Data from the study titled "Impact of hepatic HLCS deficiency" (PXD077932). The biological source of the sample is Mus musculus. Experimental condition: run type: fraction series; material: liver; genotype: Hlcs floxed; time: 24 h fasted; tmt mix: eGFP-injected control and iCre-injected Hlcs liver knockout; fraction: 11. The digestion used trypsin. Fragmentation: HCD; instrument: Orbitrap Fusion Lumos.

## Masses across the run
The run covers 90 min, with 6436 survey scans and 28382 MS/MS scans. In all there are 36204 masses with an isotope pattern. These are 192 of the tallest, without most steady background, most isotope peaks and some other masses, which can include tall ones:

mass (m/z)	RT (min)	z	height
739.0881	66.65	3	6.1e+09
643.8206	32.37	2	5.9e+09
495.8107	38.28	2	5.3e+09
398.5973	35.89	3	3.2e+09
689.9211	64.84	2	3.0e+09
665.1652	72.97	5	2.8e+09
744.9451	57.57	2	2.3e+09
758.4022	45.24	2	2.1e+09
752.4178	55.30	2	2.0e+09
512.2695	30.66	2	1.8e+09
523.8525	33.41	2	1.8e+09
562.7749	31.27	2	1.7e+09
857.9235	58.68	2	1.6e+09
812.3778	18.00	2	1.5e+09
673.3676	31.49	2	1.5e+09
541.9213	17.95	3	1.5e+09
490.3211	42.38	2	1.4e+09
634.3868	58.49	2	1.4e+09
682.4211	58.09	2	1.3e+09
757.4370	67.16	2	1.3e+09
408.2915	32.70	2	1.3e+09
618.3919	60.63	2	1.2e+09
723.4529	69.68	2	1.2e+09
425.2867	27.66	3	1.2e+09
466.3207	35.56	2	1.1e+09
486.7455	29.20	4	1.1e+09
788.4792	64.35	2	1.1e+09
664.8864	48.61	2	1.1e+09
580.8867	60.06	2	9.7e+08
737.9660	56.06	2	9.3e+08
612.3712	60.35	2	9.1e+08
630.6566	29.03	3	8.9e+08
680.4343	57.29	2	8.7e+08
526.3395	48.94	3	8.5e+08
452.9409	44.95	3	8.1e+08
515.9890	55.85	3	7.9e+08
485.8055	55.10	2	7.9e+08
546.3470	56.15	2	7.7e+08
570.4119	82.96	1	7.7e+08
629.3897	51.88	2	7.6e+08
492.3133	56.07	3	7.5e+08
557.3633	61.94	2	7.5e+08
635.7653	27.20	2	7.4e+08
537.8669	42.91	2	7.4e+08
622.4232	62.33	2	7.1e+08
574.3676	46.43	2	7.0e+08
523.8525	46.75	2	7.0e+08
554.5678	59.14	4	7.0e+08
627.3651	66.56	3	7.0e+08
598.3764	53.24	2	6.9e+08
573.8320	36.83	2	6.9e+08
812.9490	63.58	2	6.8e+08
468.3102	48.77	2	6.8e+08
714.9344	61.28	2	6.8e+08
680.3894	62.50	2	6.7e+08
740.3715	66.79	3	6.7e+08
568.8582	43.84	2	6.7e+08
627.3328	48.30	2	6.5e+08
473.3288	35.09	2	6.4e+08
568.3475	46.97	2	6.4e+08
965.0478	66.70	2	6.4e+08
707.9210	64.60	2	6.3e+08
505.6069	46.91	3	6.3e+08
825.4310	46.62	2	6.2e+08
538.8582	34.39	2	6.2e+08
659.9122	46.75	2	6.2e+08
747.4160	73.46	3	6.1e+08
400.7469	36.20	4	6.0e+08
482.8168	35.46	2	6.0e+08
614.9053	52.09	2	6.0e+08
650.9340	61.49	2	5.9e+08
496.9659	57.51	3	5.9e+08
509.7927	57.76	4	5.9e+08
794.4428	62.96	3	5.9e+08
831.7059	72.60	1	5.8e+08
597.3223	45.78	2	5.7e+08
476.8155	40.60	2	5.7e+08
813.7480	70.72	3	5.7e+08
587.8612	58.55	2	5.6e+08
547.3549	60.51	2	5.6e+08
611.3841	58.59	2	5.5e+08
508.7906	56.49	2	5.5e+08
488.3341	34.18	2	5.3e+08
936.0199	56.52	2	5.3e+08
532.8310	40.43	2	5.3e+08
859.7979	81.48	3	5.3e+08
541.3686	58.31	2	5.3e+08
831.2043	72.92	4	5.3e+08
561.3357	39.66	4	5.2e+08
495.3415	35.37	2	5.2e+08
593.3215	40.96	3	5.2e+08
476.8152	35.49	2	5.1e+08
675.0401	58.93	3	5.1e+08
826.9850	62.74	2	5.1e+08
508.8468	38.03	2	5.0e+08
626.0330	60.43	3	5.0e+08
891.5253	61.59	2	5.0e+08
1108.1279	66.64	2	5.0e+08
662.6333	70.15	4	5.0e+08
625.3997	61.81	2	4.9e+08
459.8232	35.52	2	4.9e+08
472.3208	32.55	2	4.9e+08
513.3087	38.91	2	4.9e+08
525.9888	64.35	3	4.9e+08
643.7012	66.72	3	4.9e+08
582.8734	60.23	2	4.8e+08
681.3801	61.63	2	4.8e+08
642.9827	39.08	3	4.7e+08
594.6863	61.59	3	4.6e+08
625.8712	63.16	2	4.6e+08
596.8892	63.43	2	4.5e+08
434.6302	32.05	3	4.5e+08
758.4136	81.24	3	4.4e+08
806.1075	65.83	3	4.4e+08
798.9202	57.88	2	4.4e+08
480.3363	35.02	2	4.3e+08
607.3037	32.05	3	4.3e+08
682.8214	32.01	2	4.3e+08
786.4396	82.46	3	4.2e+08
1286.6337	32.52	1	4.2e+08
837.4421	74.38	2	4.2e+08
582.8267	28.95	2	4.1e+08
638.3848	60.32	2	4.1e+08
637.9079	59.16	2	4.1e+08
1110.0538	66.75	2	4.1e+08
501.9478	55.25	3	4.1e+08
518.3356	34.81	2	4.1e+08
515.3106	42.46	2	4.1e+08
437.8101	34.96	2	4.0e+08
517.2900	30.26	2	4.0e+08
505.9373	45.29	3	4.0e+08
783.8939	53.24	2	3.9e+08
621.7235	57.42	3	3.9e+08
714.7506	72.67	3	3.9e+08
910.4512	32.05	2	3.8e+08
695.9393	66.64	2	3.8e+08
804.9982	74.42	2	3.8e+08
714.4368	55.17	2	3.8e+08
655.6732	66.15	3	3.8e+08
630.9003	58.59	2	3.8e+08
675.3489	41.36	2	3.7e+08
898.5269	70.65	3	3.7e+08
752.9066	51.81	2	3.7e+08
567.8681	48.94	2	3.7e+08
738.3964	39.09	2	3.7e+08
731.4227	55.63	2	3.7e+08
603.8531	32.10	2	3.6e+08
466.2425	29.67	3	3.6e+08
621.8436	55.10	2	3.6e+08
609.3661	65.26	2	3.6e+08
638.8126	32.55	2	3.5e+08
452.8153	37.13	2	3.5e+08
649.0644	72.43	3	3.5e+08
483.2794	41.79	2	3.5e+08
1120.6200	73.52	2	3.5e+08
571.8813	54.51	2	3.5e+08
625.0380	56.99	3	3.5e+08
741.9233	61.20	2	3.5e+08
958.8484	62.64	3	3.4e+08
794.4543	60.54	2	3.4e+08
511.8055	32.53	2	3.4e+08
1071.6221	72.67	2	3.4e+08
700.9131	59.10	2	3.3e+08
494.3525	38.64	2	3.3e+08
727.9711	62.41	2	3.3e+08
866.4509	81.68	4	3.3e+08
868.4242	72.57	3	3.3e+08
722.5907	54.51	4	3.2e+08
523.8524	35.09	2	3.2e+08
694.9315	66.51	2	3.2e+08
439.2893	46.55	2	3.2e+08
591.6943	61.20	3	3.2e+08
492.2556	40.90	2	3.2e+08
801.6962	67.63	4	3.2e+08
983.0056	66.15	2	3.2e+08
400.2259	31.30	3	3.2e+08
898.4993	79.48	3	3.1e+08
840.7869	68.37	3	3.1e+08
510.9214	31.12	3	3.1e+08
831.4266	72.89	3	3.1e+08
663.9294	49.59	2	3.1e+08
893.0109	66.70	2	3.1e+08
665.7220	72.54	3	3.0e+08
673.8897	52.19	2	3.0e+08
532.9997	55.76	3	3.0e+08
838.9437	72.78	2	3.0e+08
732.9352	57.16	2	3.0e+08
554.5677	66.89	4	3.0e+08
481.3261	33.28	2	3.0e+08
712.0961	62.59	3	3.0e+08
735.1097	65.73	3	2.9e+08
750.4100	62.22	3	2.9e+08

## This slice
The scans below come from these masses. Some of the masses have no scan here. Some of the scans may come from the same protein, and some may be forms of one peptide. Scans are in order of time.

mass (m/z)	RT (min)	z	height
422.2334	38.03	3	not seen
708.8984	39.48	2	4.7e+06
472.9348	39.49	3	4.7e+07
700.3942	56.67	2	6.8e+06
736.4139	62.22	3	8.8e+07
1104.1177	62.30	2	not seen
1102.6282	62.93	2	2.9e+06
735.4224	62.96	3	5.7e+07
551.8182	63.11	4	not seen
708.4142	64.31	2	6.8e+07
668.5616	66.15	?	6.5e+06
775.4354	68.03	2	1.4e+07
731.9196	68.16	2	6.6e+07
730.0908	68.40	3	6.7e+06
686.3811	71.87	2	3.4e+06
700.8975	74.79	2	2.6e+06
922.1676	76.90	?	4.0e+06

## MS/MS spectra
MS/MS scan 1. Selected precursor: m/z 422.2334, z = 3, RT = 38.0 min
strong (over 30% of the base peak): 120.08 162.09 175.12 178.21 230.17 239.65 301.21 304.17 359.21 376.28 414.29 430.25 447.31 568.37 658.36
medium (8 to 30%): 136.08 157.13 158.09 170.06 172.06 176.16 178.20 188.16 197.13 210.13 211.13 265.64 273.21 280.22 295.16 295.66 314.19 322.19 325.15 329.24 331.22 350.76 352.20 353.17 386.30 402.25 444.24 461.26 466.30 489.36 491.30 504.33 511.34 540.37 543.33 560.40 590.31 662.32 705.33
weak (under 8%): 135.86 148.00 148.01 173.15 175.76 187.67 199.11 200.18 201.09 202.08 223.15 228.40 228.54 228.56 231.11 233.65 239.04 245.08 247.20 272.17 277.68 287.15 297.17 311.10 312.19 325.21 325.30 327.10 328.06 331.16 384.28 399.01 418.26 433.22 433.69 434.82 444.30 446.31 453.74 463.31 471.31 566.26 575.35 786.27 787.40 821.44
Best candidate: [TMT6plex]-EAIDEFRR
Est. probability: 0.99
Also possible: n/a
Source protein: Probable phospholipid-transporting ATPase IIB (Atp9b, P98195)
Peak labels: 175.12: y1; 331.22: y2; 239.65: y3^2+; 304.17: y4^2+; 453.74: y7^2+; 359.21: b1; 430.25: b2; 543.33: b3; 658.36: b4; 787.40: b5; 158.09: y1-NH3; 314.19: y2-NH3; 461.26: y3-NH3; 590.31: y4-NH3; 295.16: y4-H2O^2+; 295.66: y4-NH3^2+; 705.33: y5-NH3; 353.17: y5-NH3^2+; 402.25: a2; 433.22: int EFR; 120.08: Imm-F; 230.17: tag ion

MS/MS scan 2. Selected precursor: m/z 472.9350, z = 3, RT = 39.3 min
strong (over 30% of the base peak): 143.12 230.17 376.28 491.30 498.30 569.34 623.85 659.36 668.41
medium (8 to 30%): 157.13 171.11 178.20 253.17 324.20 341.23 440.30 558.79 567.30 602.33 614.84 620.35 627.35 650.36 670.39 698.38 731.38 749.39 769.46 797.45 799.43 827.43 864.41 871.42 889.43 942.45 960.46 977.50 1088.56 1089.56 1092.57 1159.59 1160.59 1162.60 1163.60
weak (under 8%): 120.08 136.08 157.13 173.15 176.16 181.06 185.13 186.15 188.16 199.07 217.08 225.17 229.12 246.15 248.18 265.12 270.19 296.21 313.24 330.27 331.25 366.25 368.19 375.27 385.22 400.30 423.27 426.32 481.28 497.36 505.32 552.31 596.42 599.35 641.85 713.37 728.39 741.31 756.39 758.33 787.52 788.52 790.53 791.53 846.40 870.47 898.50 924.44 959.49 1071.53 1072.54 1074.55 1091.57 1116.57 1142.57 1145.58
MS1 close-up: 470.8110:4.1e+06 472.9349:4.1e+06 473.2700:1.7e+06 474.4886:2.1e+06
Best candidate: VALRLDEEDK[TMT6plex]
Est. probability: 0.99
Also possible: n/a
Source protein: Kynureninase (Kynu, Q9CXF0)
Peak labels: 376.28: y1; 491.30: y2; 246.15: y2^2+; 620.35: y3; 749.39: y4; 864.41: y5; 977.50: y6; 567.30: y7^2+; 623.85: y8^2+; 659.36: y9^2+; 171.11: b2; 440.30: b4; 668.41: b6; 797.45: b7; 602.33: y3-H2O; 731.38: y4-H2O; 846.40: y5-H2O; 959.49: y6-H2O; 1116.57: y7-NH3; 558.79: y7-NH3^2+; 614.84: y8-H2O^2+; 650.36: y9-H2O^2+; 423.27: b4-NH3; 143.12: a2; 769.46: a7; 157.13: int AL-CO; 185.13: int AL; 229.12: int LD; 270.19: int LR; 341.23: int ALR; 385.22: int RLD; 498.30: int LRLD; 230.17: tag ion

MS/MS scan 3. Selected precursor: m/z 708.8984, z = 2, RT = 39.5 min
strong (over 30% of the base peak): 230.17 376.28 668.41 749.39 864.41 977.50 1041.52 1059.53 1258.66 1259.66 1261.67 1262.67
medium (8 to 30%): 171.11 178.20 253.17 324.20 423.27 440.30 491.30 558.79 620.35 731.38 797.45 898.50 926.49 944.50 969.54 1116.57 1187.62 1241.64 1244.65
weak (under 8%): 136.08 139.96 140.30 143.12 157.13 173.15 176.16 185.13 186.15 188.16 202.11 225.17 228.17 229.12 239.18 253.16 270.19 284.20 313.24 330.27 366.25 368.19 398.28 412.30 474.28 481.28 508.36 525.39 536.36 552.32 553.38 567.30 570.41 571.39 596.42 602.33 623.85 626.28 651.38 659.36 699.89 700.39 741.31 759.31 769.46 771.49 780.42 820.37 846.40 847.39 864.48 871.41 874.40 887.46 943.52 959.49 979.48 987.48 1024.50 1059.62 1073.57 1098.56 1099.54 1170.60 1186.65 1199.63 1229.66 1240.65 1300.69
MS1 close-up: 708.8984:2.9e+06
Same neutral mass as scan 2, in a different charge state and at about the same time. The peaks in common include that scan's y2, y3, y4, y5, y6, y7^2+, y8^2+ and y9^2+.
Best candidate: VALRLDEEDK[TMT6plex]
Est. probability: 0.99
Also possible: n/a
Source protein: Kynureninase (Kynu, Q9CXF0)
Peak labels: 376.28: y1; 491.30: y2; 620.35: y3; 749.39: y4; 864.41: y5; 977.50: y6; 567.30: y7^2+; 623.85: y8^2+; 659.36: y9^2+; 171.11: b2; 284.20: b3; 440.30: b4; 553.38: b5; 668.41: b6; 797.45: b7; 926.49: b8; 1041.52: b9; 474.28: y2-NH3; 602.33: y3-H2O; 731.38: y4-H2O; 846.40: y5-H2O; 847.39: y5-NH3; 959.49: y6-H2O; 1116.57: y7-NH3; 558.79: y7-NH3^2+; 1229.66: y8-NH3; 1300.69: y9-NH3; 423.27: b4-NH3; 536.36: b5-NH3; 651.38: b6-NH3; 780.42: b7-NH3; 1024.50: b9-NH3; 143.12: a2; 412.30: a4; 525.39: a5; 769.46: a7; 898.50: a8; 699.89: precursor-H2O^2+; 700.39: precursor-NH3^2+; 157.13: int AL-CO; 185.13: int AL; 229.12: int LD; 270.19: int LR; 230.17: tag ion

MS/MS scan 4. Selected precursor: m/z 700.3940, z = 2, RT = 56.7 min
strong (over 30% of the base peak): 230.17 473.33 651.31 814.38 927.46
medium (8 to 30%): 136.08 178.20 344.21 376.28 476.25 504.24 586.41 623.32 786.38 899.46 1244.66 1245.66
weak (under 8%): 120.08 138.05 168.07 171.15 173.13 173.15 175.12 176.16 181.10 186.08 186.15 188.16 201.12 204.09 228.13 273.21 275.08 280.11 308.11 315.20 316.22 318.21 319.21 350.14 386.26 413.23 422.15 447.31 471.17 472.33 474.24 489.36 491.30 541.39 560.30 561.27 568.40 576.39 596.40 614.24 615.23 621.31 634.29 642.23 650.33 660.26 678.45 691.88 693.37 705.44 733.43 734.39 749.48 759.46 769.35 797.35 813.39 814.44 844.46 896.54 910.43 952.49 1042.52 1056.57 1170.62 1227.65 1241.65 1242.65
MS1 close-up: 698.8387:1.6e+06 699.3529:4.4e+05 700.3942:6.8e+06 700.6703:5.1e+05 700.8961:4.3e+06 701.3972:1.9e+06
Best candidate: [TMT6plex]-NC[Carbamidomethyl]FYIPK[TMT6plex]
Est. probability: 0.99
Also possible: n/a
Source protein: Kynureninase (Kynu, Q9CXF0)
Peak labels: 376.28: y1; 473.33: y2; 586.41: y3; 749.48: y4; 896.54: y5; 1056.57: y6; 344.21: b1; 504.24: b2; 651.31: b3; 814.38: b4; 927.46: b5; 568.40: y3-H2O; 634.29: b3-NH3; 797.35: b4-NH3; 910.43: b5-NH3; 316.22: a1; 476.25: a2; 623.32: a3; 786.38: a4; 899.46: a5; 691.88: precursor-NH3^2+; 280.11: int C[Carbamidomethyl]F-CO; 308.11: int C[Carbamidomethyl]F; 471.17: int C[Carbamidomethyl]FY; 120.08: Imm-F; 136.08: Imm-Y; 230.17: tag ion

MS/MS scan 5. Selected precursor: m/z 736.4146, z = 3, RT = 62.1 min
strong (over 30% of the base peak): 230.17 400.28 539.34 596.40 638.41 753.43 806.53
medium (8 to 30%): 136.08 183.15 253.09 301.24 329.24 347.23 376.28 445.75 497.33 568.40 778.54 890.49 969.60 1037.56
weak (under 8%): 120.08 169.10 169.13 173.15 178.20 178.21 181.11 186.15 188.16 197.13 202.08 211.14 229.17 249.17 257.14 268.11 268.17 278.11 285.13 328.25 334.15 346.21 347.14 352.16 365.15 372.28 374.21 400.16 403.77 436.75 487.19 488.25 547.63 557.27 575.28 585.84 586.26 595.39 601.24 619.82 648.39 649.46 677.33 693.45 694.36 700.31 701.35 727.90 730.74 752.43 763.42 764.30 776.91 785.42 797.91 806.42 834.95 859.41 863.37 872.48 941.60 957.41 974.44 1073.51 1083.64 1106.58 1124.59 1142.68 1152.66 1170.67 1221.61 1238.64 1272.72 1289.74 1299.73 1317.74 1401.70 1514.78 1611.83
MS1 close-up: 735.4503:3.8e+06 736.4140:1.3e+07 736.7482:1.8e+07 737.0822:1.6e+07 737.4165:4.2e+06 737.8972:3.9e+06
Best candidate: [TMT6plex]-VAPVPLYNSFHDVYK[TMT6plex]
Est. probability: 0.99
Also possible: n/a
Source protein: Kynureninase (Kynu, Q9CXF0)
Peak labels: 376.28: y1; 539.34: y2; 638.41: y3; 753.43: y4; 890.49: y5; 445.75: y5^2+; 1037.56: y6; 1124.59: y7; 1238.64: y8; 619.82: y8^2+; 1401.70: y9; 701.35: y9^2+; 1514.78: y10; 1611.83: y11; 806.42: y11^2+; 329.24: b1; 400.28: b2; 497.33: b3; 596.40: b4; 693.45: b5; 806.53: b6; 969.60: b7; 1083.64: b8; 1170.67: b9; 1317.74: b10; 727.90: b11^2+; 785.42: b12^2+; 834.95: b13^2+; 872.48: y5-H2O; 436.75: y5-H2O^2+; 1106.58: y7-H2O; 1221.61: y8-NH3; 797.91: y11-NH3^2+; 1152.66: b9-H2O; 1299.73: b10-H2O; 776.91: b12-NH3^2+; 301.24: a1; 372.28: a2; 568.40: a4; 778.54: a6; 941.60: a7; 1142.68: a9; 1289.74: a10; 730.74: precursor-NH3^3+; 169.10: int AP; 169.13: int PV-CO; 183.15: int PL-CO; 197.13: int PV; 202.08: int NS; 211.14: int PL; 253.09: int HD; 257.14: int FH-CO; 268.17: int APV; 278.11: int YN; 285.13: int FH; 347.14: int YNS-H2O; 352.16: int HDV; 365.15: int YNS; 374.21: int PLY; 400.16: int FHD; 487.19: int SFHD; 488.25: int PLYN; 575.28: int PLYNS; 120.08: Imm-F; 136.08: Imm-Y; 230.17: tag ion

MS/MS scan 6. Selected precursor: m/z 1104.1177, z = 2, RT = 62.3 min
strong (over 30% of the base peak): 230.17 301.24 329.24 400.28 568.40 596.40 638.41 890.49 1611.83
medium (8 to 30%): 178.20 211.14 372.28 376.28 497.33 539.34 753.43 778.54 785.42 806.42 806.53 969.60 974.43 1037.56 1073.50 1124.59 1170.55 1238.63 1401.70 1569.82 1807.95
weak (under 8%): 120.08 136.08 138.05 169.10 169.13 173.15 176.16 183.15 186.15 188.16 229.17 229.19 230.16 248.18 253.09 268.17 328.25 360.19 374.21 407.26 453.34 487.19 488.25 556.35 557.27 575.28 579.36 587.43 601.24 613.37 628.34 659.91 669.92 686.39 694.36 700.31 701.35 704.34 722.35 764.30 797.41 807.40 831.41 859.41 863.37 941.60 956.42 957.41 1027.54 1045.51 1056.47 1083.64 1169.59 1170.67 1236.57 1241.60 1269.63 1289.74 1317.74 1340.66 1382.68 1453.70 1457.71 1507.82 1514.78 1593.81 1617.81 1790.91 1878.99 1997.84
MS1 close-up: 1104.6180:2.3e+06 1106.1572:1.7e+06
The same neutral mass as scan 5, at another charge and at about the same time. The peaks in common include that scan's y6, y7, y8, y9, y9^2+, y10, y11 and y11^2+.
Best candidate: [TMT6plex]-VAPVPLYNSFHDVYK[TMT6plex]
Est. probability: 0.99
Also possible: n/a
Source protein: Kynureninase (Kynu, Q9CXF0)
Peak labels: 376.28: y1; 539.34: y2; 638.41: y3; 753.43: y4; 890.49: y5; 1037.56: y6; 1124.59: y7; 1238.63: y8; 1401.70: y9; 701.35: y9^2+; 1514.78: y10; 1611.83: y11; 806.42: y11^2+; 1807.95: y13; 1878.99: y14; 329.24: b1; 400.28: b2; 497.33: b3; 596.40: b4; 806.53: b6; 969.60: b7; 1083.64: b8; 1170.67: b9; 1317.74: b10; 1569.82: b12; 785.42: b12^2+; 1593.81: y11-H2O; 797.41: y11-H2O^2+; 301.24: a1; 372.28: a2; 568.40: a4; 778.54: a6; 941.60: a7; 1289.74: a10; 169.10: int AP; 183.15: int PL-CO; 211.14: int PL; 253.09: int HD; 268.17: int APV; 374.21: int PLY; 407.26: int PVPL; 487.19: int SFHD; 488.25: int PLYN; 575.28: int PLYNS; 722.35: int PLYNSF; 120.08: Imm-F; 136.08: Imm-Y; 230.17: tag ion

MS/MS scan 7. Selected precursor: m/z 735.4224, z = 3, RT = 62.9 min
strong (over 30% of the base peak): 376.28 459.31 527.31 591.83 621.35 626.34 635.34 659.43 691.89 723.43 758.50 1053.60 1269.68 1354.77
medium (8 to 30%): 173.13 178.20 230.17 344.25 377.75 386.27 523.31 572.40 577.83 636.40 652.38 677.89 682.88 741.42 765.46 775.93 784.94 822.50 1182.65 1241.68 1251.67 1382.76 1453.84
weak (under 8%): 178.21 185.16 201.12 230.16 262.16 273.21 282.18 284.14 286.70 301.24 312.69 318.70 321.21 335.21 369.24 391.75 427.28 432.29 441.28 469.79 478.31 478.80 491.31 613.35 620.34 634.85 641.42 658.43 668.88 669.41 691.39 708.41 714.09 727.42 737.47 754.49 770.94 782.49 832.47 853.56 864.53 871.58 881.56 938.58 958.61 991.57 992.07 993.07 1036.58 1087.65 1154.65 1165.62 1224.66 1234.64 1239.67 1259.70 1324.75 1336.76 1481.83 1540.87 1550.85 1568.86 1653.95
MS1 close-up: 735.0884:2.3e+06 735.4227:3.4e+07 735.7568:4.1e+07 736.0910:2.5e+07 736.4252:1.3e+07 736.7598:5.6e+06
Best candidate: [TMT6plex]-RPWIVGDESIVSLM[Oxidation]K[TMT6plex]
Est. probability: 0.99
Also possible: n/a
Source protein: Kynureninase (Kynu, Q9CXF0)
Peak labels: 376.28: y1; 523.31: y2; 262.16: y2^2+; 636.40: y3; 318.70: y3^2+; 723.43: y4; 822.50: y5; 386.27: b1; 669.41: b3; 335.21: b3^2+; 782.49: b4; 391.75: b4^2+; 881.56: b5; 441.28: b5^2+; 938.58: b6; 469.79: b6^2+; 1053.60: b7; 527.31: b7^2+; 1182.65: b8; 591.83: b8^2+; 1269.68: b9; 635.34: b9^2+; 1382.76: b10; 691.89: b10^2+; 1481.83: b11; 741.42: b11^2+; 1568.86: b12; 784.94: b12^2+; 459.31: y2-CH4SO; 230.16: y2-CH4SO^2+; 572.40: y3-CH4SO; 286.70: y3-CH4SO^2+; 659.43: y4-CH4SO; 758.50: y5-CH4SO; 871.58: y6-CH4SO; 958.61: y7-CH4SO; 1087.65: y8-CH4SO; 1259.70: y10-CH4SO; 652.38: b3-NH3; 765.46: b4-NH3; 864.53: b5-NH3; 1036.58: b7-NH3; 1165.62: b8-NH3; 1251.67: b9-H2O; 626.34: b9-H2O^2+; 682.88: b10-H2O^2+; 1550.85: b12-H2O; 775.93: b12-H2O^2+; 832.47: b13-H2O^2+; 754.49: a4; 853.56: a5; 1154.65: a8; 1241.68: a9; 1354.77: a10; 1453.84: a11; 1540.87: a12; 714.09: precursor-CH4SO^3+; 173.13: int SI-CO; 201.12: int SI; 284.14: int PW; 230.17: tag ion

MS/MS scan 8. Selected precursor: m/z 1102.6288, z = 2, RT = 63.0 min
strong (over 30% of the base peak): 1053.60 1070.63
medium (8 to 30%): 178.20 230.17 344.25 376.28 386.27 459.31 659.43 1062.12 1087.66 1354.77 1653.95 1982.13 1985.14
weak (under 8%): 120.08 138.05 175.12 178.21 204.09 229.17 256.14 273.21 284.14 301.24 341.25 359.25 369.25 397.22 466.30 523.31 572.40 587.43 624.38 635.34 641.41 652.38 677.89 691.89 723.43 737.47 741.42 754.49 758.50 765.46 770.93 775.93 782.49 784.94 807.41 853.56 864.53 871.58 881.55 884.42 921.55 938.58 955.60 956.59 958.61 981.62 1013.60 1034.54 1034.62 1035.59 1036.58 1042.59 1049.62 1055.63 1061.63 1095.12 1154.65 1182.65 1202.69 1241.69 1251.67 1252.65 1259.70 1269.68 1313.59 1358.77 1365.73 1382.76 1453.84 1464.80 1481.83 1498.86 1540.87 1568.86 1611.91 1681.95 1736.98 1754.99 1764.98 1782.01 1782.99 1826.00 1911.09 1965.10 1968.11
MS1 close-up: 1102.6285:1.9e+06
Same neutral mass as scan 7, in a different charge state and at about the same time. The peaks in common include that scan's b10^2+, b11, b11^2+, b12, b12^2+, y1, y2 and y4.
Best candidate: [TMT6plex]-RPWIVGDESIVSLM[Oxidation]K[TMT6plex]
Est. probability: 0.99
Also possible: n/a
Source protein: Kynureninase (Kynu, Q9CXF0)
Peak labels: 376.28: y1; 523.31: y2; 723.43: y4; 386.27: b1; 782.49: b4; 881.55: b5; 938.58: b6; 1053.60: b7; 1182.65: b8; 1269.68: b9; 635.34: b9^2+; 1382.76: b10; 691.89: b10^2+; 1481.83: b11; 741.42: b11^2+; 1568.86: b12; 784.94: b12^2+; 1681.95: b13; 359.25: y1-NH3; 459.31: y2-CH4SO; 572.40: y3-CH4SO; 659.43: y4-CH4SO; 758.50: y5-CH4SO; 871.58: y6-CH4SO; 958.61: y7-CH4SO; 1087.66: y8-CH4SO; 1202.69: y9-CH4SO; 1259.70: y10-CH4SO; 1358.77: y11-CH4SO; 1754.99: y14-CH4SO; 466.30: b2-NH3; 652.38: b3-NH3; 765.46: b4-NH3; 864.53: b5-NH3; 921.55: b6-NH3; 1035.59: b7-H2O; 1036.58: b7-NH3; 1251.67: b9-H2O; 1252.65: b9-NH3; 1365.73: b10-NH3; 1464.80: b11-NH3; 775.93: b12-H2O^2+; 1764.98: b14-CH4SO; 641.41: a3; 754.49: a4; 853.56: a5; 1154.65: a8; 1241.69: a9; 1354.77: a10; 1453.84: a11; 1540.87: a12; 1653.95: a13; 1070.63: precursor-CH4SO^2+; 397.22: int PWI; 230.17: tag ion

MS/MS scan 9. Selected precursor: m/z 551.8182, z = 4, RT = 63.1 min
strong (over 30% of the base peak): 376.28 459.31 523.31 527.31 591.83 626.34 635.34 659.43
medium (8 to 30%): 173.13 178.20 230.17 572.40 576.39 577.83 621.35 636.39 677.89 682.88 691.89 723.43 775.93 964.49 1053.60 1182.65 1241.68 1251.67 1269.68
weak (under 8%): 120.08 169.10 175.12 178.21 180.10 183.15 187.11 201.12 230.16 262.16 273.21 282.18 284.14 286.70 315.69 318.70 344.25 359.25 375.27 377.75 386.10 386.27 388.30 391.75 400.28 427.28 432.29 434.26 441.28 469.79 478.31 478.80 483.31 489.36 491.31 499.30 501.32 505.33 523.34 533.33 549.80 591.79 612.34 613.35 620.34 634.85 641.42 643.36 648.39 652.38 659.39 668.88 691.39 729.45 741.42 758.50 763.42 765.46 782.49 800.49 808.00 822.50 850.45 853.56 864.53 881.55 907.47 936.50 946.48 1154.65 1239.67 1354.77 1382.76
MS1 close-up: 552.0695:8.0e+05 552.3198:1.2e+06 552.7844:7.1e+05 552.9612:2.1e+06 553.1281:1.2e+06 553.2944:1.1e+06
Same neutral mass as scan 8, in a different charge state and at about the same time. Shared peaks include scan 8's b9, b9^2+, b10, b10^2+, b11^2+, y1, y2 and y4.
Best candidate: [TMT6plex]-RPWIVGDESIVSLM[Oxidation]K[TMT6plex]
Est. probability: 0.99
Also possible: n/a
Source protein: Kynureninase (Kynu, Q9CXF0)
Peak labels: 376.28: y1; 523.31: y2; 262.16: y2^2+; 636.39: y3; 318.70: y3^2+; 723.43: y4; 822.50: y5; 386.27: b1; 782.49: b4; 391.75: b4^2+; 881.55: b5; 441.28: b5^2+; 469.79: b6^2+; 1053.60: b7; 527.31: b7^2+; 1182.65: b8; 591.83: b8^2+; 1269.68: b9; 635.34: b9^2+; 1382.76: b10; 691.89: b10^2+; 741.42: b11^2+; 359.25: y1-NH3; 459.31: y2-CH4SO; 230.16: y2-CH4SO^2+; 572.40: y3-CH4SO; 286.70: y3-CH4SO^2+; 659.43: y4-CH4SO; 758.50: y5-CH4SO; 652.38: b3-NH3; 765.46: b4-NH3; 864.53: b5-NH3; 1251.67: b9-H2O; 626.34: b9-H2O^2+; 682.88: b10-H2O^2+; 775.93: b12-H2O^2+; 853.56: a5; 1154.65: a8; 1241.68: a9; 1354.77: a10; 169.10: int VS-H2O; 173.13: int SI-CO; 187.11: int VS; 201.12: int SI; 284.14: int PW; 230.17: tag ion
Likely co-fragmented peptide: [TMT6plex]-GITFDSGGISIK[TMT6plex] (3+), giving 400.28: b2; 489.36: y2; 501.32: b3; 576.39: y3; 648.39: b4; 763.42: b5; 850.45: b6; 907.47: b7; 964.49: b8

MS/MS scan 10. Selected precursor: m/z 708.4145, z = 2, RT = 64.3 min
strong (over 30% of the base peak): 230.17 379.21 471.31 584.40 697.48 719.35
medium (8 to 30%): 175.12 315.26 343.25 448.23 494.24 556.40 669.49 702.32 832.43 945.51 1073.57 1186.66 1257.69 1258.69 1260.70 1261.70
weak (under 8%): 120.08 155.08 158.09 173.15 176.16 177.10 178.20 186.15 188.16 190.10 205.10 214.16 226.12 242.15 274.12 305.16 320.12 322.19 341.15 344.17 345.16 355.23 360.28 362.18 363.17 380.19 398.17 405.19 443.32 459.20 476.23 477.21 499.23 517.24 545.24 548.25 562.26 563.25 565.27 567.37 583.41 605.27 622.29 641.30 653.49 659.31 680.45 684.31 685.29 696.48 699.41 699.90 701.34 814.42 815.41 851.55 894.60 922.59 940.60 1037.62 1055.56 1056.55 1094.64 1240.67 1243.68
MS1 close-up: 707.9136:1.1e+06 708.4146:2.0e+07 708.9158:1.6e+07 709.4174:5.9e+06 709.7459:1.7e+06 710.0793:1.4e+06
Best candidate: [TMT6plex]-LQLIPGAN[Deamidated]GFR
Est. probability: 0.99
Also possible: n/a
Source protein: Kynureninase (Kynu, Q9CXF0)
Peak labels: 175.12: y1; 322.19: y2; 379.21: y3; 494.24: y4; 565.27: y5; 622.29: y6; 719.35: y7; 832.43: y8; 945.51: y9; 1073.57: y10; 343.25: b1; 471.31: b2; 584.40: b3; 697.48: b4; 851.55: b6; 922.59: b7; 1037.62: b8; 1094.64: b9; 158.09: y1-NH3; 305.16: y2-NH3; 362.18: y3-NH3; 476.23: y4-H2O; 477.21: y4-NH3; 548.25: y5-NH3; 605.27: y6-NH3; 702.32: y7-NH3; 815.41: y8-NH3; 1056.55: y10-NH3; 567.37: b3-NH3; 680.45: b4-NH3; 315.26: a1; 443.32: a2; 556.40: a3; 669.49: a4; 894.60: a7; 699.41: precursor-H2O^2+; 699.90: precursor-NH3^2+; 155.08: int PG; 177.10: int GF-CO; 205.10: int GF; 214.16: int QL-CO; 226.12: int PGA; 242.15: int QL; 320.12: int N[Deamidated]GF; 341.15: int PGAN[Deamidated]; 355.23: int QLI; 398.17: int PGAN[Deamidated]G; 545.24: int PGAN[Deamidated]GF; 120.08: Imm-F; 230.17: tag ion

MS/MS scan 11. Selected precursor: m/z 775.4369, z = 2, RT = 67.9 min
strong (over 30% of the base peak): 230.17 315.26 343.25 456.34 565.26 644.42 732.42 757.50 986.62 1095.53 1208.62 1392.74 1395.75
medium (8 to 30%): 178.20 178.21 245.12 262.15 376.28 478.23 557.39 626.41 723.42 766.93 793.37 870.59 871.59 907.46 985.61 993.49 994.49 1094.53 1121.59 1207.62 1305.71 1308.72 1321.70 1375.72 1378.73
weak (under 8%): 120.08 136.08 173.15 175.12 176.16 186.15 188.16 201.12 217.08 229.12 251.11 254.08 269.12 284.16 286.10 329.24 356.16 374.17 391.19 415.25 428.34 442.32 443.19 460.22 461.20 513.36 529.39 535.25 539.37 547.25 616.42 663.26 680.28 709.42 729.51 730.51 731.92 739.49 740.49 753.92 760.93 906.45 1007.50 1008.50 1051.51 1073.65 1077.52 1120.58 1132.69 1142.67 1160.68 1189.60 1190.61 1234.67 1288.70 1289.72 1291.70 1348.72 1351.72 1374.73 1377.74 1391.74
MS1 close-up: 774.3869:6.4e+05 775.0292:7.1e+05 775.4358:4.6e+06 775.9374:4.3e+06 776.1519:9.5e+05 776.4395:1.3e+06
Best candidate: [TMT6plex]-LLTSILDSSERS
Est. probability: 0.99
Also possible: n/a
Source protein: Kynureninase (Kynu, Q9CXF0)
Peak labels: 262.15: y2; 391.19: y3; 478.23: y4; 565.26: y5; 680.28: y6; 793.37: y7; 906.45: y8; 993.49: y9; 1094.53: y10; 1207.62: y11; 343.25: b1; 456.34: b2; 557.39: b3; 644.42: b4; 757.50: b5; 870.59: b6; 985.61: b7; 245.12: y2-NH3; 374.17: y3-NH3; 460.22: y4-H2O; 461.20: y4-NH3; 547.25: y5-H2O; 663.26: y6-NH3; 1189.60: y11-H2O; 539.37: b3-H2O; 626.41: b4-H2O; 739.49: b5-H2O; 315.26: a1; 428.34: a2; 529.39: a3; 616.42: a4; 729.51: a5; 201.12: int SI; 217.08: int SE; 229.12: int LD; 415.25: int LTSI; 230.17: tag ion

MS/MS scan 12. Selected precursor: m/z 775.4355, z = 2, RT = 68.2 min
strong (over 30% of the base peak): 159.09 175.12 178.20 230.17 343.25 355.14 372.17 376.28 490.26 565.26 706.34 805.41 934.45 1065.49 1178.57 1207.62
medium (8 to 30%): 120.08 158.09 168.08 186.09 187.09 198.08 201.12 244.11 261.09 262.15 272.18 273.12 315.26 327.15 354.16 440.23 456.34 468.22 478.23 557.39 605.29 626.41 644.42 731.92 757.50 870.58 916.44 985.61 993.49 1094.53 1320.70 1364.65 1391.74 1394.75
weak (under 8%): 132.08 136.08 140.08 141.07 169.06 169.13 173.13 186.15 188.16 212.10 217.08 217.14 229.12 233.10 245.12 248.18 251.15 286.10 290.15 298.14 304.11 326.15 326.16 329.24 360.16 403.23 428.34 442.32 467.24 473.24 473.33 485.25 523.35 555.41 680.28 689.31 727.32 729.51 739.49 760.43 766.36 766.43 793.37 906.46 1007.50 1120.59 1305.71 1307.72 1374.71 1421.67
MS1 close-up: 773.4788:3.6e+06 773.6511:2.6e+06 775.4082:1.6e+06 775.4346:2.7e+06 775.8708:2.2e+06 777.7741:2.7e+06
The same precursor as scan 11 and at about the same time. The peaks in common include scan 11's y4, y5, y6, y7, y8, y9, y10 and y11.
Best candidate: [TMT6plex]-LLTSILDSSERS
Est. probability: 0.99
Also possible: n/a
Source protein: Kynureninase (Kynu, Q9CXF0)
Peak labels: 262.15: y2; 478.23: y4; 565.26: y5; 680.28: y6; 793.37: y7; 906.46: y8; 993.49: y9; 1094.53: y10; 1207.62: y11; 343.25: b1; 456.34: b2; 557.39: b3; 644.42: b4; 757.50: b5; 870.58: b6; 985.61: b7; 245.12: y2-NH3; 626.41: b4-H2O; 739.49: b5-H2O; 315.26: a1; 428.34: a2; 729.51: a5; 766.43: precursor-H2O^2+; 286.10: int SSE-H2O; 304.11: int SSE; 230.17: tag ion

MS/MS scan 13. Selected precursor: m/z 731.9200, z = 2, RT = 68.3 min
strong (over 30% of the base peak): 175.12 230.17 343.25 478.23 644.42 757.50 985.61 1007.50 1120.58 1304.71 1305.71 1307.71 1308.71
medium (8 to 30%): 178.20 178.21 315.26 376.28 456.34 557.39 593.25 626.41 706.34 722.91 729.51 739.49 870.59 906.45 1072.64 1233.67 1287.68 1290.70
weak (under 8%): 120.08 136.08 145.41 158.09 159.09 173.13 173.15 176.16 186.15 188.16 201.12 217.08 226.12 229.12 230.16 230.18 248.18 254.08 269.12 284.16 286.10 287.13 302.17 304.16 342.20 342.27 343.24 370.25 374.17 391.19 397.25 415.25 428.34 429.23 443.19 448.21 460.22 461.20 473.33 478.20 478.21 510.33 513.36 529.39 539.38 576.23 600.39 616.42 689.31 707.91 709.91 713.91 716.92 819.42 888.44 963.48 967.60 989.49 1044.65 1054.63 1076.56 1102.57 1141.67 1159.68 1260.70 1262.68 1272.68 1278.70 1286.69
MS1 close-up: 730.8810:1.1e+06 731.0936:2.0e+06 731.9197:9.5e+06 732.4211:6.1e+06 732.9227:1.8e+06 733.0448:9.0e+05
Relative to scan 12, this peptide measures about 87.03 Da lighter. The peaks in common include that scan's b1, b2, b3, b4, b5, b6 and b7. Moved by the same mass: that scan's y2 to 175.12 (y1 here), y4 to 391.19 (y3 here), y5 to 478.23 (y4 here), y6 to 593.25 (y5 here), y7 to 706.34 (y6 here).
Best candidate: [TMT6plex]-LLTSILDSSER
Est. probability: 0.99
Also possible: n/a
Source protein: Kynureninase (Kynu, Q9CXF0)
Peak labels: 175.12: y1; 304.16: y2; 391.19: y3; 478.23: y4; 593.25: y5; 706.34: y6; 819.42: y7; 906.45: y8; 1007.50: y9; 1120.58: y10; 343.25: b1; 456.34: b2; 557.39: b3; 644.42: b4; 757.50: b5; 870.59: b6; 985.61: b7; 1072.64: b8; 1159.68: b9; 158.09: y1-NH3; 287.13: y2-NH3; 374.17: y3-NH3; 460.22: y4-H2O; 461.20: y4-NH3; 576.23: y5-NH3; 689.31: y6-NH3; 888.44: y8-H2O; 989.49: y9-H2O; 1102.57: y10-H2O; 539.38: b3-H2O; 626.41: b4-H2O; 739.49: b5-H2O; 967.60: b7-H2O; 1054.63: b8-H2O; 1141.67: b9-H2O; 315.26: a1; 428.34: a2; 529.39: a3; 616.42: a4; 729.51: a5; 1044.65: a8; 722.91: precursor-H2O^2+; 173.13: int SI-CO; 201.12: int SI; 217.08: int SE; 229.12: int LD; 284.16: int LTS-H2O; 302.17: int LTS; 342.20: int ILD; 415.25: int LTSI; 429.23: int SILD; 230.17: tag ion

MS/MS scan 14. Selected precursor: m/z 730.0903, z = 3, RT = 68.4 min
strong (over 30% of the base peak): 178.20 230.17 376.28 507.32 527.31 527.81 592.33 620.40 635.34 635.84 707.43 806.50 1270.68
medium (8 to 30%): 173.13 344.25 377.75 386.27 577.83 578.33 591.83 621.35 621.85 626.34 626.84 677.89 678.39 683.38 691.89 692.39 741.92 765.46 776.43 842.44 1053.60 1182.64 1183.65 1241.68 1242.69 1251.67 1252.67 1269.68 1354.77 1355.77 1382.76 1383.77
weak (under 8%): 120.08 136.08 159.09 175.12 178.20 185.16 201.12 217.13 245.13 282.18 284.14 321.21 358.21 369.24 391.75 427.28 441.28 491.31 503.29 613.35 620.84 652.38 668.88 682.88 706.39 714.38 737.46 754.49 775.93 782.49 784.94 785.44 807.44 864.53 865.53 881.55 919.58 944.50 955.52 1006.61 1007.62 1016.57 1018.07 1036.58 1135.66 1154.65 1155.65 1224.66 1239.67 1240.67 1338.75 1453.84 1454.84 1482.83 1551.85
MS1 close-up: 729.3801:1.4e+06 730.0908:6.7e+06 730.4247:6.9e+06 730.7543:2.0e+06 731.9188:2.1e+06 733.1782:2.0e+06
Compared with scan 8, the neutral mass is about 15.99 Da lighter. Recurring here: scan 8's b7, b8, b9, b9^2+, b10, b10^2+, b12^2+ and y1. Moved by the same mass: scan 8's y2 to 507.32, y4 to 707.43.
Best candidate: [TMT6plex]-RPWIVGDESIVSLMK[TMT6plex]
Est. probability: 0.99
Also possible: n/a
Source protein: Kynureninase (Kynu, Q9CXF0)
Peak labels: 376.28: y1; 507.32: y2; 620.40: y3; 707.43: y4; 806.50: y5; 919.58: y6; 1006.61: y7; 1135.66: y8; 386.27: b1; 782.49: b4; 391.75: b4^2+; 881.55: b5; 441.28: b5^2+; 1053.60: b7; 527.31: b7^2+; 1182.64: b8; 591.83: b8^2+; 1269.68: b9; 635.34: b9^2+; 1382.76: b10; 691.89: b10^2+; 784.94: b12^2+; 652.38: b3-NH3; 765.46: b4-NH3; 864.53: b5-NH3; 1036.58: b7-NH3; 1251.67: b9-H2O; 626.34: b9-H2O^2+; 682.88: b10-H2O^2+; 775.93: b12-H2O^2+; 754.49: a4; 1154.65: a8; 1241.68: a9; 1354.77: a10; 173.13: int SI-CO; 201.12: int SI; 284.14: int PW; 159.09: Imm-W; 230.17: tag ion; 527.81: b7^2+ iso1; 592.33: b8^2+ iso1; 635.84: b9^2+ iso1; 692.39: b10^2+ iso1; 785.44: b12^2+ iso1; 1007.62: y7 iso1; 1155.65: a8 iso1; 1183.65: b8 iso1; 1242.69: a9 iso1; 1270.68: b9 iso1; 1355.77: a10 iso1; 1383.77: b10 iso1

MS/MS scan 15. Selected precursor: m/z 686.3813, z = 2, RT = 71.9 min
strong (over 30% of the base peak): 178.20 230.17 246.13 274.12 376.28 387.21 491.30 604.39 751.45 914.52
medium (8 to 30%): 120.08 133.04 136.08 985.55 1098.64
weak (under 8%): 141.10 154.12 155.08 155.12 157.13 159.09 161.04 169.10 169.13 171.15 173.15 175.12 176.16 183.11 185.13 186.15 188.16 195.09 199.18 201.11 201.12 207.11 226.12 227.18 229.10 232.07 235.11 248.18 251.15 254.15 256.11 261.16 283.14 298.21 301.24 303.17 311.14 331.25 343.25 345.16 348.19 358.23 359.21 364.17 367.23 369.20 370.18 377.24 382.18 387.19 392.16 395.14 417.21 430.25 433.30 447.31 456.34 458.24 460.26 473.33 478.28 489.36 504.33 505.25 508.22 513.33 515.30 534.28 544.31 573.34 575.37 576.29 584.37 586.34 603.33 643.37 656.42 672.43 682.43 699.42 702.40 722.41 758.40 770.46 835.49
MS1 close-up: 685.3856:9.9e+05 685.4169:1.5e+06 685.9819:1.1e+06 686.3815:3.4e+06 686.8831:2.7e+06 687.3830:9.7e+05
Best candidate: C[Carbamidomethyl]LLAYFLDK[TMT6plex]
Est. probability: 0.99
Also possible: n/a
Source protein: 6-phosphofructo-2-kinase/fructose-2,6-bisphosphatase 1 (Pfkfb1, P70266) (or a close relative)
Peak labels: 376.28: y1; 491.30: y2; 604.39: y3; 751.45: y4; 914.52: y5; 985.55: y6; 1098.64: y7; 274.12: b2; 387.21: b3; 458.24: b4; 256.11: b2-H2O; 369.20: b3-H2O; 133.04: a1; 246.13: a2; 359.21: a3; 430.25: a4; 157.13: int LA-CO; 185.13: int LA; 199.18: int LL-CO; 207.11: int AY-CO; 227.18: int LL; 235.11: int AY; 261.16: int FL; 283.14: int YF-CO; 298.21: int LLA; 311.14: int YF; 348.19: int LAY; 382.18: int AYF; 120.08: Imm-F; 136.08: Imm-Y; 230.17: tag ion

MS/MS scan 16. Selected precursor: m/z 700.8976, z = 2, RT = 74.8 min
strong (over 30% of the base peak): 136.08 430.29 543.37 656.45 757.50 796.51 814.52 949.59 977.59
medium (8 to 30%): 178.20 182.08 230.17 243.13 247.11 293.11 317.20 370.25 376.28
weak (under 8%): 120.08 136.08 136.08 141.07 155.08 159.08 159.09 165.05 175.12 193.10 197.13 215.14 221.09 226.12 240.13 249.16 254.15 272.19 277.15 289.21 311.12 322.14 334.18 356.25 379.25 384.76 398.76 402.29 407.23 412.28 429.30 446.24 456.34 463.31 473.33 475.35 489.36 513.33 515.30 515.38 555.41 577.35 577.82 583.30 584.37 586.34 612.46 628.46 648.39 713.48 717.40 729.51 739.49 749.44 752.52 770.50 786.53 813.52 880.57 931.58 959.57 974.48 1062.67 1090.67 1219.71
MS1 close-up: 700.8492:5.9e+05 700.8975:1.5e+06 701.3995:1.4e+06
Best candidate: [TMT6plex]-SILLTGYLEY
Est. probability: 0.99
Also possible: n/a
Source protein: Kynureninase (Kynu, Q9CXF0)
Peak labels: 182.08: y1; 311.12: y2; 317.20: b1; 430.29: b2; 543.37: b3; 656.45: b4; 757.50: b5; 814.52: b6; 977.59: b7; 1090.67: b8; 1219.71: b9; 293.11: y2-H2O; 412.28: b2-H2O; 739.49: b5-H2O; 796.51: b6-H2O; 959.57: b7-H2O; 289.21: a1; 402.29: a2; 515.38: a3; 628.46: a4; 729.51: a5; 786.53: a6; 949.59: a7; 1062.67: a8; 141.07: int TG-H2O; 159.08: int TG; 193.10: int GY-CO; 197.13: int LT-H2O; 215.14: int LT; 221.09: int GY; 243.13: int LE; 249.16: int YL-CO; 277.15: int YL; 322.14: int TGY; 334.18: int GYL; 136.08: Imm-Y; 230.17: tag ion

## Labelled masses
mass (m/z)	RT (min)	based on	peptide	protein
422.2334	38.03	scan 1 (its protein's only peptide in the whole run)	[TMT6plex]-EAIDEFRR	Atp9b (rests on one peptide)
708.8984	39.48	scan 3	VALRLDEEDK[TMT6plex]	Kynu
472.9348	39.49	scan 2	VALRLDEEDK[TMT6plex]	Kynu
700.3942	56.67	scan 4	[TMT6plex]-NC[Carbamidomethyl]FYIPK[TMT6plex]	Kynu
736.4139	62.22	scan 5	[TMT6plex]-VAPVPLYNSFHDVYK[TMT6plex]	Kynu
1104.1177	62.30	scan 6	[TMT6plex]-VAPVPLYNSFHDVYK[TMT6plex]	Kynu
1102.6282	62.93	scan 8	[TMT6plex]-RPWIVGDESIVSLM[Oxidation]K[TMT6plex]	Kynu
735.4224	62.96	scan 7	[TMT6plex]-RPWIVGDESIVSLM[Oxidation]K[TMT6plex]	Kynu
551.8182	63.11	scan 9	[TMT6plex]-RPWIVGDESIVSLM[Oxidation]K[TMT6plex]	Kynu
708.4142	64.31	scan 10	[TMT6plex]-LQLIPGAN[Deamidated]GFR	Kynu
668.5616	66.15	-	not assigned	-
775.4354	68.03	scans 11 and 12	[TMT6plex]-LLTSILDSSERS	Kynu
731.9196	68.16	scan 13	[TMT6plex]-LLTSILDSSER	Kynu
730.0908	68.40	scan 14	[TMT6plex]-RPWIVGDESIVSLMK[TMT6plex]	Kynu
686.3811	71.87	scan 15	C[Carbamidomethyl]LLAYFLDK[TMT6plex]	Pfkfb1 (or a close relative)
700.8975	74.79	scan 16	[TMT6plex]-SILLTGYLEY	Kynu
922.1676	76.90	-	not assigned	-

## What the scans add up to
- Scans 2, 3, 4, 5, 6, 7, 8, 9, 10, 11, 12, 13, 14 and 16: 8 peptides of Kynureninase (Kynu, Q9CXF0). These scans cover residues 29-38, 44-50, 107-121, 320-330, 361-370, 435-449 and 453-464 of its 464 residues.